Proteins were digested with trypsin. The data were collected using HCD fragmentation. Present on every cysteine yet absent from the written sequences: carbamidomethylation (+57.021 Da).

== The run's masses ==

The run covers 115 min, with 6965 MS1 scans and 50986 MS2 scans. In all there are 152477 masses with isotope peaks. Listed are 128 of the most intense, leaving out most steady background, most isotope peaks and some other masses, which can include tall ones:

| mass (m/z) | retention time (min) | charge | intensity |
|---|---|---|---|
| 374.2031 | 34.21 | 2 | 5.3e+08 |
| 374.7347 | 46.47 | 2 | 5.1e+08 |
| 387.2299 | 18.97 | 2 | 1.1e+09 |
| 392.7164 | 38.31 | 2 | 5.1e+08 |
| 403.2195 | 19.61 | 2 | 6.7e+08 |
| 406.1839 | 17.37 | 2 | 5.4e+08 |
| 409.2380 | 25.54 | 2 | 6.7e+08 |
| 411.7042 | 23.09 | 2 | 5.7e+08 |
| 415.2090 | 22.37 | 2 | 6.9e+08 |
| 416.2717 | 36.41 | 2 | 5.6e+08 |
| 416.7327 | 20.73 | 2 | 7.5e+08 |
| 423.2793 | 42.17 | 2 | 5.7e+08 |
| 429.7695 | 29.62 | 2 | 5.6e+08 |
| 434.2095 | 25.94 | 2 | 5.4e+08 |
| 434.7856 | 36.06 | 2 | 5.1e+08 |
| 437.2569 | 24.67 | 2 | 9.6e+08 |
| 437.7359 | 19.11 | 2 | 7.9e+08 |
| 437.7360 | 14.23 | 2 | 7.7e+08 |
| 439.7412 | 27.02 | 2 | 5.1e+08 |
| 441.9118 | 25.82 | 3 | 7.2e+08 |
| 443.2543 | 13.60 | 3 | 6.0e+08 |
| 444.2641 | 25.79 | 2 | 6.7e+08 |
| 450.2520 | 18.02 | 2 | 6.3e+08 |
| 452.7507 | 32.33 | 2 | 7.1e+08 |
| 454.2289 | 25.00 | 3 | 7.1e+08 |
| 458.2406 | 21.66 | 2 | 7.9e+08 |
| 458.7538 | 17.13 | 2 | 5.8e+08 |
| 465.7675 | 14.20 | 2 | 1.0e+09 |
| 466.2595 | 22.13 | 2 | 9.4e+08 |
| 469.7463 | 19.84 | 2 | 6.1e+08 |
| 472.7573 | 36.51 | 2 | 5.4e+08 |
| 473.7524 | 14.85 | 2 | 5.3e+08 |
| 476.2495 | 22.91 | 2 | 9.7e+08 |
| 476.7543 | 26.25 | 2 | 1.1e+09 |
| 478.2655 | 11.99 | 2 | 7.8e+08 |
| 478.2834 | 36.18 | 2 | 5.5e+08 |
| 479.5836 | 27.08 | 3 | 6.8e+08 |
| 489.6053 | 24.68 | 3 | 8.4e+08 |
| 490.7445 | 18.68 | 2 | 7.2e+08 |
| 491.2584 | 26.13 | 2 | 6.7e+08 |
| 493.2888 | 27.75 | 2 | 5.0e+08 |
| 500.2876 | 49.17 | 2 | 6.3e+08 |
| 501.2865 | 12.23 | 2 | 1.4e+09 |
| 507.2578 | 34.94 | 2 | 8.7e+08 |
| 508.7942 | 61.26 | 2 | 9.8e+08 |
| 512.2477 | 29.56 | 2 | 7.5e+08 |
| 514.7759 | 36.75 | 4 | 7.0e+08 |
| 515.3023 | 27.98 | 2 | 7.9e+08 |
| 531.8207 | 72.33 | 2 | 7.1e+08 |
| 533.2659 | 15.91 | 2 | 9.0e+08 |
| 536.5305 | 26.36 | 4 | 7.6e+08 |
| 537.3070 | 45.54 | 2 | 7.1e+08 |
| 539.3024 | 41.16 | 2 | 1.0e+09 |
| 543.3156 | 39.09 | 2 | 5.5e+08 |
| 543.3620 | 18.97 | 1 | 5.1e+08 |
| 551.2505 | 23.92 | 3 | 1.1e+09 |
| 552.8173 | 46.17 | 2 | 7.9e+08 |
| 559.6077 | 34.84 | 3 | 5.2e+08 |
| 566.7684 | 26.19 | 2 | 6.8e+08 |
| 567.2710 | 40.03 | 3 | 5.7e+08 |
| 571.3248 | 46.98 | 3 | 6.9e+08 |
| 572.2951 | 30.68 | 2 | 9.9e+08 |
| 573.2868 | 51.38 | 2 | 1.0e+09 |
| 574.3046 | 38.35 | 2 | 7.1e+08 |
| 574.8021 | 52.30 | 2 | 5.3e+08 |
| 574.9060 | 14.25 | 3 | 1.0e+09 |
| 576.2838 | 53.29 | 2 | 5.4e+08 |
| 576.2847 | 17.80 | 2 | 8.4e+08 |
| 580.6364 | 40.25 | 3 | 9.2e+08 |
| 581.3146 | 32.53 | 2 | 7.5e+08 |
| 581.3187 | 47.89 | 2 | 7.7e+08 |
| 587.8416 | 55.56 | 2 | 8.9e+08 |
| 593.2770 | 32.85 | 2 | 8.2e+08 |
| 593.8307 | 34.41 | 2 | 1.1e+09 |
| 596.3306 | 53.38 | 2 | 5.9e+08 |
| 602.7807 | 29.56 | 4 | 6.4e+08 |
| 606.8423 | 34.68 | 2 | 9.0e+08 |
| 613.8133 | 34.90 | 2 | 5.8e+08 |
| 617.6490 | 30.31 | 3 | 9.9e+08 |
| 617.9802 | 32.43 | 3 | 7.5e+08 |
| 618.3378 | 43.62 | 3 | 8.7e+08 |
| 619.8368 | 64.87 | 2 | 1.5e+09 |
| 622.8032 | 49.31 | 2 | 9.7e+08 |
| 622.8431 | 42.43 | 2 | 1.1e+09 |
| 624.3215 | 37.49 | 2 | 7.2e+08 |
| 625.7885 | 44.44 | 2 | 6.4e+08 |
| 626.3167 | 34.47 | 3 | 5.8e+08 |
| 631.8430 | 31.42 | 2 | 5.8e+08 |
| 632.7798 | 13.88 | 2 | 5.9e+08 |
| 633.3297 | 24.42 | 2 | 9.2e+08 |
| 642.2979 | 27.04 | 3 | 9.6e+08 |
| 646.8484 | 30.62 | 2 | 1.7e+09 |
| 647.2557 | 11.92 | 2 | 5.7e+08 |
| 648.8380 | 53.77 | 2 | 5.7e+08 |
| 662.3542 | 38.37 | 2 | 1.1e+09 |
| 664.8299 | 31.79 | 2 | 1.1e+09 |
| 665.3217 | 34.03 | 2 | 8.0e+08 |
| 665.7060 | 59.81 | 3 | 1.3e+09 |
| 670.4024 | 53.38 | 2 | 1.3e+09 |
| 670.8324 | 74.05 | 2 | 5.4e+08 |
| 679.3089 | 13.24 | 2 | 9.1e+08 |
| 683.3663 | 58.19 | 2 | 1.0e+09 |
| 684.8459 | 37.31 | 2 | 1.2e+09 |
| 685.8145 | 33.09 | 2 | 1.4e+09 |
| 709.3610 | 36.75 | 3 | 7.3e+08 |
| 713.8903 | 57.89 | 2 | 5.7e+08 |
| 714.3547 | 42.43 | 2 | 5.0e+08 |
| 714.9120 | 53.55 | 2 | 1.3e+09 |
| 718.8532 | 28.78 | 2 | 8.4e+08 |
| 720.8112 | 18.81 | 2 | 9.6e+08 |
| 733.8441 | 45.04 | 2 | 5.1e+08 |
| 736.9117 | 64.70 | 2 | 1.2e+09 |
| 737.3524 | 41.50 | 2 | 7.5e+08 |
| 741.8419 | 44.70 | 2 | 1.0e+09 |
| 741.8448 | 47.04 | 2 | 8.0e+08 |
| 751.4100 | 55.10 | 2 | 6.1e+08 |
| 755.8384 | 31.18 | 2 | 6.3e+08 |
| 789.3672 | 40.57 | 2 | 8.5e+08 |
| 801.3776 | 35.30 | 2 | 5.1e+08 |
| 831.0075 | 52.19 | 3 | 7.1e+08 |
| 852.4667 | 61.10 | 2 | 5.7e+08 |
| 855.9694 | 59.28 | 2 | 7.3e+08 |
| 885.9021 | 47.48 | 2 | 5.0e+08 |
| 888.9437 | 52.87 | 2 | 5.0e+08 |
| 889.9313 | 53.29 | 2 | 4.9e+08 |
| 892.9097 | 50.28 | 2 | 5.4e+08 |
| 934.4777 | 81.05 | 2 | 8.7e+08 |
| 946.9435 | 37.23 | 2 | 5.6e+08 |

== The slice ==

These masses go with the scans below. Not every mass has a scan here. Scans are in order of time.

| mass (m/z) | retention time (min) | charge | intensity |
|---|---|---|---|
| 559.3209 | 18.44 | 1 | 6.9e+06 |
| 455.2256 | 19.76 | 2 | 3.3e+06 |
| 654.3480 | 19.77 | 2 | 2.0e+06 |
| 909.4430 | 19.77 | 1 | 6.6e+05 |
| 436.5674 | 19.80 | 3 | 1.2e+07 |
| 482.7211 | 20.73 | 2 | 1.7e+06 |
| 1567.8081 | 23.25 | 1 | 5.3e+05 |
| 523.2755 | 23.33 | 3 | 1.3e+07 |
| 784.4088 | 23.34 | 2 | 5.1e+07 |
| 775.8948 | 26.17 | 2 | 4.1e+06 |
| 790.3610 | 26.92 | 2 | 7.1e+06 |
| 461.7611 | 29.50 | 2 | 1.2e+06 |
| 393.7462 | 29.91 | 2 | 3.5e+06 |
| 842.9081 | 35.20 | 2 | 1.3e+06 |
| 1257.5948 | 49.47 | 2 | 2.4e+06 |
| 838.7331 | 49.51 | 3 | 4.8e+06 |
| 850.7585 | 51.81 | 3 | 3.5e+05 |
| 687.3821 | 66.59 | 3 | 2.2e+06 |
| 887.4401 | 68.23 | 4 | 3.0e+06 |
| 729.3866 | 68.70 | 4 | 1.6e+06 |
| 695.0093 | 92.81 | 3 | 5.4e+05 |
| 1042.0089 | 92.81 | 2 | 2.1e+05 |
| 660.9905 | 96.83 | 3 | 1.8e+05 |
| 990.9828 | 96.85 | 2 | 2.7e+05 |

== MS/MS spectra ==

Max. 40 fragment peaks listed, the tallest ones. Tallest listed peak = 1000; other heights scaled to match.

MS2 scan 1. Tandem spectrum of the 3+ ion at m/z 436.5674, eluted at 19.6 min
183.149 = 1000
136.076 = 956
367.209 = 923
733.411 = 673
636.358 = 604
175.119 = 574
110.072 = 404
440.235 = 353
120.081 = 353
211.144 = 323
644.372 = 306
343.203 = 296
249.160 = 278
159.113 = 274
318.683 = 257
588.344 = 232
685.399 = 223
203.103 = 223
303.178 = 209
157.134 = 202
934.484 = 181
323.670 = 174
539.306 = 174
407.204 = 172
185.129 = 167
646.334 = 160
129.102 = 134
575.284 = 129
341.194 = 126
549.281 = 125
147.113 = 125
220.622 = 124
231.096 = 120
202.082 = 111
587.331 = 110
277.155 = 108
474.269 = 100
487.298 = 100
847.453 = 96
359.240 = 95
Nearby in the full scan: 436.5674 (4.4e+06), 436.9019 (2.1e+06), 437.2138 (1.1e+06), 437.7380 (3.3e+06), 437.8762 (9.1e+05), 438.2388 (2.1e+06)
Ion assignments: y1 (175.119); y3 (303.178); y4 (440.235); y4++ (220.622); y5 (539.306); y6 (636.358); y6++ (318.683); y7 (733.411); y7++ (367.209); y8 (847.453); y9 (934.484); y10++ (549.281); b2 (211.144); b5 (575.284); a2 (183.149); internal-SN (202.082); internal-LY-CO (249.160); internal-LY (277.155); imm H (110.072); imm Y (136.076)
Rank 1: PLYSNPPVHGAR, confident, 99%

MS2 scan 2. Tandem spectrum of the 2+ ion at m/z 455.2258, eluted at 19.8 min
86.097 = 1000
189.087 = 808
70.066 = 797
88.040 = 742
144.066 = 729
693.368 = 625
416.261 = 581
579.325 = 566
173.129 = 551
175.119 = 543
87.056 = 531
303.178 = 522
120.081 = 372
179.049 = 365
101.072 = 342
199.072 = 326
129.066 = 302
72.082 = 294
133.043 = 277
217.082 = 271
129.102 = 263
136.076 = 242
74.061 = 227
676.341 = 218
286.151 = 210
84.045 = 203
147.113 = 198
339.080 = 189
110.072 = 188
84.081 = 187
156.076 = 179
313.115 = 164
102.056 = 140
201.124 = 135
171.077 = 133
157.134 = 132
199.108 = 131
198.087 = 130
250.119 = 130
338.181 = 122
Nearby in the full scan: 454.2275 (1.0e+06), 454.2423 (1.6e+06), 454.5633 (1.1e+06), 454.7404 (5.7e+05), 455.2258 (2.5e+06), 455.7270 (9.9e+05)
Ion assignments: y1 (175.119); y2 (303.178); y3 (416.261); y4 (579.325); y5 (693.368); b2 (217.082); y2-NH3 (286.151); y5-NH3 (676.341); b2-H2O (199.072); b3-H2O (313.115); a1 (88.040); a2 (189.087); imm T (74.061); imm Q-NH3 (84.045); imm L/I (86.097); imm N (87.056); imm Q (101.072); imm Y (136.076)
Rank 1: DTNYLQR, confident, 99%

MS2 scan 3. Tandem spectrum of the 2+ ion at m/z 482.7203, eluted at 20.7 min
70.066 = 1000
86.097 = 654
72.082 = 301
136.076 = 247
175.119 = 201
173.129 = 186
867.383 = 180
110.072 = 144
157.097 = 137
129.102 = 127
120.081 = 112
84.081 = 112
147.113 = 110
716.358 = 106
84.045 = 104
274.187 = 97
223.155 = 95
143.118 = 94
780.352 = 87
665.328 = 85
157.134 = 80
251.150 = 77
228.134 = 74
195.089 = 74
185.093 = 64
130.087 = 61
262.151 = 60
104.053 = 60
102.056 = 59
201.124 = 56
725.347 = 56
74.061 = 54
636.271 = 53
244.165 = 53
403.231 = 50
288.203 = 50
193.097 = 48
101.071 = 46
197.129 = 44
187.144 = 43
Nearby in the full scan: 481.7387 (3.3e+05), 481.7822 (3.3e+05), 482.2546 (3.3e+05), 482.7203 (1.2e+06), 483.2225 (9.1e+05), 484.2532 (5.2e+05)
Ion assignments: y1 (175.119); y2 (274.187); y3 (403.231); y5 (665.328); y6 (780.352); y7 (867.383); b2 (185.093); a2 (157.097); imm P (70.066); imm V (72.082); imm E-H2O (84.045); imm E (102.056); imm F (120.081)
Rank 1: PSDFDEVR, fairly confident, 90%

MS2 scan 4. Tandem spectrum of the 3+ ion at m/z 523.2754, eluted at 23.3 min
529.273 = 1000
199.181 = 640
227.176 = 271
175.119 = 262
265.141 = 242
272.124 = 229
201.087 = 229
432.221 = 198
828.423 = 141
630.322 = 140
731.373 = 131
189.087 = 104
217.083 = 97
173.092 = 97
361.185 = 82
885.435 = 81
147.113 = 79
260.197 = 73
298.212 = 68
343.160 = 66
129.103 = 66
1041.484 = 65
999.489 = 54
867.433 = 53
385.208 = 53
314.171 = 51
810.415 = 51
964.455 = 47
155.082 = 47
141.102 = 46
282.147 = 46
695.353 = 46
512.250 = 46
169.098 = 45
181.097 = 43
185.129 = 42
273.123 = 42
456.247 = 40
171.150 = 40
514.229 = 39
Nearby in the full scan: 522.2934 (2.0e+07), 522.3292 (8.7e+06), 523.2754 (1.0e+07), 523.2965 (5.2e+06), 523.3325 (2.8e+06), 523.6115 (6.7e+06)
Ion assignments: y1 (175.119); y3 (361.185); y3++ (181.097); y4 (432.221); y5 (529.273); y5++ (265.141); y6 (630.322); y7 (731.373); y8 (828.423); y10 (999.489); b2 (227.176); b3 (298.212); y2-NH3 (273.123); y5-NH3 (512.250); y8-H2O (810.415); y9-H2O (867.433); a2 (199.181); internal-PA-CO (141.102); internal-GP (155.082); internal-PA (169.098); internal-AE-CO (173.092); internal-IA (185.129); internal-AE (201.087); internal-AEA (272.124); internal-IAE (314.171); internal-AEAA (343.160); internal-IAEA (385.208)
Rank 1: IIAEAANGPTTPAADR, confident, 99%

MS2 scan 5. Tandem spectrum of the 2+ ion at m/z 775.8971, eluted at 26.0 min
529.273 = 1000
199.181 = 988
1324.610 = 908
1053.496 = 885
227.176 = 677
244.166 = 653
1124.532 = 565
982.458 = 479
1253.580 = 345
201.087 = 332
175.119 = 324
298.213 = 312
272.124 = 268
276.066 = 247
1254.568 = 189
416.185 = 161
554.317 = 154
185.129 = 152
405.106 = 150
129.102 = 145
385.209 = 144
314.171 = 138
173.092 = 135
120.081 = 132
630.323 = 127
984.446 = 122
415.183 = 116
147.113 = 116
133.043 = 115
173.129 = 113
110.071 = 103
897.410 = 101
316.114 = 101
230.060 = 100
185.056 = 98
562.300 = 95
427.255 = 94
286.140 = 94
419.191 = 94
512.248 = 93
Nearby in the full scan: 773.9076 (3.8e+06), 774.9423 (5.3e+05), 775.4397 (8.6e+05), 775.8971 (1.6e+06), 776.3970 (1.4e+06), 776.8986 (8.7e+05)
Against scan 4, this peptide measures about 17.02 Da lighter. The peaks in common include scan 4's b2, b3, y1, y5 and y6. Moved by the same mass: that scan's y10 to 982.458.
Ion assignments: y1 (175.119); y5 (529.273); y6 (630.323); y10 (982.458); y11 (1053.496); y12 (1124.532); y13 (1253.580); y14 (1324.610); b2 (227.176); b3 (298.213); b4 (427.255); y5-NH3 (512.248); a2 (199.181); internal-AE-CO (173.092); internal-IA (185.129); internal-AE (201.087); internal-AEA (272.124); internal-IAE (314.171); internal-IAEA (385.209)
Rank 1: IIAEAAN(-nh3)GPTTPAADR, leaning, 70%; alternatively something unlisted, doubtful, 30%

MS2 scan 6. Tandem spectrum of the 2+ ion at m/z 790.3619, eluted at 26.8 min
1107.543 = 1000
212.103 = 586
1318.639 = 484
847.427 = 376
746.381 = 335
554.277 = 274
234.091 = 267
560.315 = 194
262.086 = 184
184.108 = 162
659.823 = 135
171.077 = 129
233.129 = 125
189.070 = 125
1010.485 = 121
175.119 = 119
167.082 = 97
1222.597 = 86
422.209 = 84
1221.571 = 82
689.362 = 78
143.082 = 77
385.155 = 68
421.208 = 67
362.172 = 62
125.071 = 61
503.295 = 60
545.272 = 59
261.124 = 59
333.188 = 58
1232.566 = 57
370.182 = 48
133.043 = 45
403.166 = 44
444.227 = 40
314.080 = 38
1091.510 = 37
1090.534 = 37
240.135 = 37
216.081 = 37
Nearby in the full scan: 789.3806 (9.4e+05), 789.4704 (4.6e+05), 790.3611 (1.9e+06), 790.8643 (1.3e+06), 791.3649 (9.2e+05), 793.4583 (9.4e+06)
Ion assignments: y1 (175.119); y3 (333.188); y5 (503.295); y6 (560.315); y7 (689.362); y8 (746.381); y9 (847.427); y10 (1010.485); y11 (1107.543); y11++ (554.277); y13 (1318.639); y13++ (659.823); b2 (262.086); y11-H2O++ (545.272); a1 (133.043); a2 (234.091); internal-PN-CO (184.108); internal-PN (212.103); internal-PY-CO (233.129); internal-PY (261.124); internal-PYT (362.172)
Rank 1: CTPNPYTGEGGISAR, confident, 99%

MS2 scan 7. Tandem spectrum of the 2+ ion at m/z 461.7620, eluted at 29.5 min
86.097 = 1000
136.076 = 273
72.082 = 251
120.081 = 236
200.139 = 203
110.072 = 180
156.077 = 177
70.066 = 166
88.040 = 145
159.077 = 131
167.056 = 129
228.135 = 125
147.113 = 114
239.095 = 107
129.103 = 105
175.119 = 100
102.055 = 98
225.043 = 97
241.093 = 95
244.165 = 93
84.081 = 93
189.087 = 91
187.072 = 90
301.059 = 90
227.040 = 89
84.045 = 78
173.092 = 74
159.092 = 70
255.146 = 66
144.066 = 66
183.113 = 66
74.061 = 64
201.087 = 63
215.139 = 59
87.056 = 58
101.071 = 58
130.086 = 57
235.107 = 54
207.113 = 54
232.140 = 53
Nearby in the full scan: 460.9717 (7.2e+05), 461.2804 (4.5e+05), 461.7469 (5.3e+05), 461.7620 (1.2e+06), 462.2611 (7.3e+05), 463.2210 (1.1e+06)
Ion assignments: y1 (156.077); y2 (255.146); b2 (228.135); a1 (87.056); a2 (200.139); imm V (72.082); imm L/I (86.097); imm H (110.072)
Rank 1: NLNVGAVVH, doubtful, 25%; alternatively something unlisted, leaning, 75%

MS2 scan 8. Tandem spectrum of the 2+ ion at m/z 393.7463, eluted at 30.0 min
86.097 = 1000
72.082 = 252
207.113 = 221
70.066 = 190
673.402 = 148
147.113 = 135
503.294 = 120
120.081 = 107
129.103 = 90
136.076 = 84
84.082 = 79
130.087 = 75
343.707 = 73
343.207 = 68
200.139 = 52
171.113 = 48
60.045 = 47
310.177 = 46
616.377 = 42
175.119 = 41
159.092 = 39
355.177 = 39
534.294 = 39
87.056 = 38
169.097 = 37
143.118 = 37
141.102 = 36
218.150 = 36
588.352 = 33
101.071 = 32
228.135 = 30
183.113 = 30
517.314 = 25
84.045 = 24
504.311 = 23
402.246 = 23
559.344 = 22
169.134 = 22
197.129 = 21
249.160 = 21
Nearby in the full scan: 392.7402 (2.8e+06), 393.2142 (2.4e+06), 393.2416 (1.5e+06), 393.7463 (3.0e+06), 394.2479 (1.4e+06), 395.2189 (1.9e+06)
Ion assignments: y1 (175.119); y3 (402.246); y4 (503.294); y5 (616.377); y6 (673.402); b2 (171.113); a2 (143.118); internal-NL-CO (200.139); internal-NL (228.135); imm L/I (86.097); imm N (87.056)
Rank 1: LGITNLR, leaning, 75%; alternatively LGLQSLR, doubtful, 10%; alternatively something unlisted, doubtful, 15%

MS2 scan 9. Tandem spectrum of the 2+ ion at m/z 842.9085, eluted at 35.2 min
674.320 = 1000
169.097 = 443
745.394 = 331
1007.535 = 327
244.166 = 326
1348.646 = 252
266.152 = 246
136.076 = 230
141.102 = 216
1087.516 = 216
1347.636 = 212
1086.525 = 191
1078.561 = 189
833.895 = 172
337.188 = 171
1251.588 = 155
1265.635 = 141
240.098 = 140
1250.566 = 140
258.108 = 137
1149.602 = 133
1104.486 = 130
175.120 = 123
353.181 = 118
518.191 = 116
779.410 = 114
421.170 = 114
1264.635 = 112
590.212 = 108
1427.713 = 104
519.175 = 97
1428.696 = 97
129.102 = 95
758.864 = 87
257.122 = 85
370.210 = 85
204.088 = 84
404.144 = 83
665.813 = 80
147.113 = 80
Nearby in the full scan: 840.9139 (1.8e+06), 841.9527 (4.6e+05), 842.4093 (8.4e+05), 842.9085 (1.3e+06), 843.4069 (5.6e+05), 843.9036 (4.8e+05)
Ion assignments: y1 (175.120); y7 (745.394); y9 (1007.535); y10 (1078.561); y11 (1149.602); y12 (1264.635); y13 (1427.713); b2 (258.108); b3 (421.170); b2-H2O (240.098); b3-NH3 (404.144); b4-H2O (518.191); b4-NH3 (519.175); b5-NH3 (590.212); prec-H2O++ (833.895); imm Y (136.076); y12 isotope (1265.635)
Rank 1: QEYDAAYVAQQTAAR, fairly confident, 90%

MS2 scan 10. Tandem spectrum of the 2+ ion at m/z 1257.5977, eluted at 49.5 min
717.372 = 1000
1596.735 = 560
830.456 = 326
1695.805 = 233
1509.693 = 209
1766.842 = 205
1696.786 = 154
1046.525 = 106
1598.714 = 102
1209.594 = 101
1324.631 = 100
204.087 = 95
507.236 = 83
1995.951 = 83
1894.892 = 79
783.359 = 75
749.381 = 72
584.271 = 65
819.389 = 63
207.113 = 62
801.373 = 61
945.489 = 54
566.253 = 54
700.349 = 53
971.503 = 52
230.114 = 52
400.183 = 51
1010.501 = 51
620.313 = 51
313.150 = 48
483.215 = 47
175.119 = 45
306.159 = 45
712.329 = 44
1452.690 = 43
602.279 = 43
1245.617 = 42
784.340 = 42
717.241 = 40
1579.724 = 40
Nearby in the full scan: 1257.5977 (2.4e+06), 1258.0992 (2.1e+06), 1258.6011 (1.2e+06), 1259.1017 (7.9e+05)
Ion assignments: y1 (175.119); y2 (306.159); y4 (507.236); y5 (620.313); y6 (717.372); y7 (830.456); y8 (945.489); y9 (1046.525); y10 (1209.594); y11 (1324.631); y12 (1452.690); y13 (1509.693); y14 (1596.735); y15 (1695.805); y16 (1766.842); y18 (1995.951); b3 (230.114); b9 (819.389); b19 (1894.892); y6-NH3 (700.349); y14-NH3 (1579.724); b5-H2O (400.183); b7-H2O (602.279); b9-H2O (801.373)
Rank 1: GATSTTTQAVSGQDYTDIPLSNMR, confident, 99%

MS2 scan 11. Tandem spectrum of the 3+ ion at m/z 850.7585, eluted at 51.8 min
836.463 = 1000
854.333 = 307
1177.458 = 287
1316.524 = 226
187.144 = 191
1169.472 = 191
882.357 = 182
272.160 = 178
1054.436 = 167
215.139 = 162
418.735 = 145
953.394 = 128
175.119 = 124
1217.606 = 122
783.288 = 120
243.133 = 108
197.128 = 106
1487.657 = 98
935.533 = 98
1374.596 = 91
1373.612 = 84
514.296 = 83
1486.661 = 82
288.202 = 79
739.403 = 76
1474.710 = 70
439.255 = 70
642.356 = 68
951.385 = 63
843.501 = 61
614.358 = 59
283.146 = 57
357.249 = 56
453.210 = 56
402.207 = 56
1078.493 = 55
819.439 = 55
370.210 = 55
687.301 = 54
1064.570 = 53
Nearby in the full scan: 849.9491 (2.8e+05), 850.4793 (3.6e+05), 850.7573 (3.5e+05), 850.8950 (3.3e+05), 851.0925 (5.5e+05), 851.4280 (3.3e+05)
Ion assignments: y1 (175.119); y2 (288.202); y5 (642.356); y6 (739.403); y6++ (370.210); y7 (836.463); y7++ (418.735); y8 (935.533); y9 (1064.570); b7 (783.288); b8 (854.333); b9 (951.385); b11 (1177.458); b13 (1373.612); b13++ (687.301); b14 (1486.661); y7-NH3 (819.439); internal-PV (197.128); internal-LE-CO (215.139); internal-LE (243.133); internal-EPVL (439.255); b14 isotope (1487.657)
Rank 1: (ac)-ADSNDTHAPPEPVLEVPPPQEIR, confident, 99%

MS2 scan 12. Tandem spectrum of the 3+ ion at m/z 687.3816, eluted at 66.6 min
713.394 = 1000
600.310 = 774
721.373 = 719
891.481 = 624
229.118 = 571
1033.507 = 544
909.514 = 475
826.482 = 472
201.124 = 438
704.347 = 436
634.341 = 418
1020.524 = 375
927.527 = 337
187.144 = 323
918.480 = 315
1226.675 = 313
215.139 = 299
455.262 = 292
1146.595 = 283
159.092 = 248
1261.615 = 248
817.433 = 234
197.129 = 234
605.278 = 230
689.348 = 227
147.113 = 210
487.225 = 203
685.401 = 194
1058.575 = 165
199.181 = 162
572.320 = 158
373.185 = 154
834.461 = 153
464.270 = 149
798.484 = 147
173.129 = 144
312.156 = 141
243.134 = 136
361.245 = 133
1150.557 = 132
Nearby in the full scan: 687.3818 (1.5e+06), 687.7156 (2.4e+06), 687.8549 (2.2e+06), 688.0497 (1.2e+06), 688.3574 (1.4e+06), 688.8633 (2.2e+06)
Ion assignments: y1 (147.113); y3 (361.245); y6 (634.341); y7 (721.373); y8 (834.461); y9 (891.481); y10 (1020.524); b3 (373.185); b4 (487.225); b5 (600.310); b6 (713.394); b7 (826.482); b8 (927.527); b8++ (464.270); b11 (1226.675); y7-NH3 (704.347); y8-NH3 (817.433); b8-H2O (909.514); b8-H2O++ (455.262); a5 (572.320); a6 (685.401); a7 (798.484); internal-IS-CO (173.129); internal-IT-CO (187.144); internal-IT-H2O (197.129); internal-IS (201.124); internal-IT (215.139); internal-LE (243.134)
Rank 1: RTDNLIITLEGISGSETIK, confident, 99%

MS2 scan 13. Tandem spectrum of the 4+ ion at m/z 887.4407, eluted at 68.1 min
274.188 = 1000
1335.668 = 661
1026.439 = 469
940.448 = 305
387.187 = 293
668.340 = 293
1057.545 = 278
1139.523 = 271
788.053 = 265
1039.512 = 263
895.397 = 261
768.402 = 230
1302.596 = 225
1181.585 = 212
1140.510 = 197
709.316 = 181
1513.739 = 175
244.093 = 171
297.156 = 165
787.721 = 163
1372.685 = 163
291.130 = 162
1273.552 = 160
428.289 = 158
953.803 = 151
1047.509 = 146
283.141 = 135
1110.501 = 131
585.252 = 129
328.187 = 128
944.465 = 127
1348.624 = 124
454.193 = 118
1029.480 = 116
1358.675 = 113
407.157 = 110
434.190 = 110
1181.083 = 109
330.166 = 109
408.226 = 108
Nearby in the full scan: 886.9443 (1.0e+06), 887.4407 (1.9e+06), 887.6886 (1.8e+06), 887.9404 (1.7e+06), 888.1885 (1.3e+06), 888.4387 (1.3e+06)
Ion assignments: y2 (274.188); y6 (768.402); y8 (940.448); y9 (1039.512); y12 (1335.668); y12++ (668.340); y21++ (1181.083); y21+++ (787.721); b3 (330.166); b4 (387.187); b9 (944.465); b10 (1057.545); b6-H2O (585.252); b19-NH3++ (1047.509); b22-H2O++ (1181.585); internal-PAQ (297.156); internal-DIV (328.187); y21+++ isotope (788.053)
Rank 1: SEIGTDIVEIEPGHMQINFTPAQVGDHEIDVR, fairly confident, 90%

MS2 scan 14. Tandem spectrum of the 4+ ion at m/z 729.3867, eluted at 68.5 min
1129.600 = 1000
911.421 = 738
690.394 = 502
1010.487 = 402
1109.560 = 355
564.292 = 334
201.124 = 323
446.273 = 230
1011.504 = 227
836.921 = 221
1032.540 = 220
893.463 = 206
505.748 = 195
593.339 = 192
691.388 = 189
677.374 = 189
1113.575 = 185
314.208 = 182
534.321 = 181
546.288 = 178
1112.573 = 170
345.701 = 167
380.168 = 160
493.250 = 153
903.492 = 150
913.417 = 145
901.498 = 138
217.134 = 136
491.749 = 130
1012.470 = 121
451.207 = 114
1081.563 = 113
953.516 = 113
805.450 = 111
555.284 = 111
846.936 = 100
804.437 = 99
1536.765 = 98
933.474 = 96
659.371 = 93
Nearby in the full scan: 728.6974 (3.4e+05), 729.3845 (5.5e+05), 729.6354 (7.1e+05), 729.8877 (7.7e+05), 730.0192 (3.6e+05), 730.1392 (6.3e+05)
Ion assignments: y4 (446.273); y5 (593.339); y6 (690.394); y6++ (345.701); y7 (804.437); y8 (933.474); y9 (1032.540); y10 (1129.600); y16++ (846.936); y17++ (903.492); b9 (911.421); b10 (1010.487); b10++ (505.748); b11 (1109.560); b11++ (555.284); b17++ (836.921); b18++ (893.463); y10-NH3 (1112.573); a11 (1081.563); internal-TV (201.124); internal-NAGH (380.168); y10-NH3 isotope (1113.575)
Rank 1: GAGDRPIEDVVIANAGHIPVENPFTVAR, fairly confident, 90%

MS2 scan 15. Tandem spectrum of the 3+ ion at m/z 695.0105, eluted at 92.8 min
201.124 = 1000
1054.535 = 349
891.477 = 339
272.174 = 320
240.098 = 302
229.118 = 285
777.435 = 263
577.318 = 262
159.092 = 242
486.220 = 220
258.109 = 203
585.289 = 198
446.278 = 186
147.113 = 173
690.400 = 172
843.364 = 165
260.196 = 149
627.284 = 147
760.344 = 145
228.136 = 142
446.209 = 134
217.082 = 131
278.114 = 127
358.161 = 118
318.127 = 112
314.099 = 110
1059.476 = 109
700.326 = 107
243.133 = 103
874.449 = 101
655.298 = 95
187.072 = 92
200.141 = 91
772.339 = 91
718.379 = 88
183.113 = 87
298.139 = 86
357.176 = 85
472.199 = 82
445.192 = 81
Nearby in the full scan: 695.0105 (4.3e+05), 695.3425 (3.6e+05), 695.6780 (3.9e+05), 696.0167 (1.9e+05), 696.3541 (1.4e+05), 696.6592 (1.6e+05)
Ion assignments: y1 (147.113); y2 (260.196); y3 (446.278); y4 (577.318); y5 (690.400); y6 (777.435); y7 (891.477); y8 (1054.535); b2 (229.118); b3 (358.161); b4 (486.220); b5 (585.289); y7-NH3 (874.449); a2 (201.124); internal-QV-CO (200.141); internal-SE (217.082); internal-QV (228.136); internal-EQ-H2O (240.098); internal-IE (243.133); internal-EQ (258.109); internal-YN (278.114); internal-MW (318.127); internal-EQV (357.176); internal-DSEI (445.192); internal-NSLM (446.209); imm W (159.092)
Rank 1: DIEQVDSEIYNSLMWIK, confident, 99%

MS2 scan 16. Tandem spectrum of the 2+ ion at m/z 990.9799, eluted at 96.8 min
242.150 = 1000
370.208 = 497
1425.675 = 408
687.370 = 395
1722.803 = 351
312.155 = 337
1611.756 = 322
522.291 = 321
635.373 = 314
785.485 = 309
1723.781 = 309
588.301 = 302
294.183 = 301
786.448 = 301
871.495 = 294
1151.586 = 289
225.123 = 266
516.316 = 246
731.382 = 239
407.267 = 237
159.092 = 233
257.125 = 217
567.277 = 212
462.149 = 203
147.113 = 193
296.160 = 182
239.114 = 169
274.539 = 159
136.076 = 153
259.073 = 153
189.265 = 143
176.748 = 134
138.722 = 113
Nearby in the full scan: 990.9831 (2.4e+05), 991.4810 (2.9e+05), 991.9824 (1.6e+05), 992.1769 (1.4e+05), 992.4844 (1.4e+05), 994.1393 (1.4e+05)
Ion assignments: y1 (147.113); y2 (294.183); y3 (407.267); y4 (522.291); y5 (635.373); y11 (1425.675); y12 (1611.756); b2 (242.150); b3 (370.208); y13-NH3 (1722.803); b2-NH3 (225.123); internal-QQ (257.125); imm W (159.092)
Rank 1: IQQWCDTWDILDLFK, confident, 99%

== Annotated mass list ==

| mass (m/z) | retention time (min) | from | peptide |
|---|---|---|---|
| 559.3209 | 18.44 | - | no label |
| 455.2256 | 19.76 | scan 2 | DTNYLQR |
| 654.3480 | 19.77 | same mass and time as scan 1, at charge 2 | PLYSNPPVHGAR |
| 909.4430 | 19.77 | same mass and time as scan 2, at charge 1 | DTNYLQR |
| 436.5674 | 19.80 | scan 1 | PLYSNPPVHGAR |
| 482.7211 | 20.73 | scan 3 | PSDFDEVR |
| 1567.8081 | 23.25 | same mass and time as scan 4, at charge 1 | IIAEAANGPTTPAADR |
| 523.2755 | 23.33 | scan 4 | IIAEAANGPTTPAADR |
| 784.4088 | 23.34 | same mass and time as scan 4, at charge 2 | IIAEAANGPTTPAADR |
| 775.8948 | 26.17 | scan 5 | IIAEAAN(-nh3)GPTTPAADR (uncertain) |
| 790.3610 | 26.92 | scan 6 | CTPNPYTGEGGISAR |
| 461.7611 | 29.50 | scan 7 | NLNVGAVVH (only a guess) |
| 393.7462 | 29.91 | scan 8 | LGITNLR (uncertain) |
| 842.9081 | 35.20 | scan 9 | QEYDAAYVAQQTAAR |
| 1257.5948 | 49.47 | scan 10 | GATSTTTQAVSGQDYTDIPLSNMR |
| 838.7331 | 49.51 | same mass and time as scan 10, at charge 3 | GATSTTTQAVSGQDYTDIPLSNMR |
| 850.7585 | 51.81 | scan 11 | (ac)-ADSNDTHAPPEPVLEVPPPQEIR |
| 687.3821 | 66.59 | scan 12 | RTDNLIITLEGISGSETIK |
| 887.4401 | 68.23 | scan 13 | SEIGTDIVEIEPGHMQINFTPAQVGDHEIDVR |
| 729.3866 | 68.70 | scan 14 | GAGDRPIEDVVIANAGHIPVENPFTVAR |
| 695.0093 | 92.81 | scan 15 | DIEQVDSEIYNSLMWIK |
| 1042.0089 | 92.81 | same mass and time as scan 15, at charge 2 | DIEQVDSEIYNSLMWIK |
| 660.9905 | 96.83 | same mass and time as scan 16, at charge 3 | IQQWCDTWDILDLFK |
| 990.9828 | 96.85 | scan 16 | IQQWCDTWDILDLFK |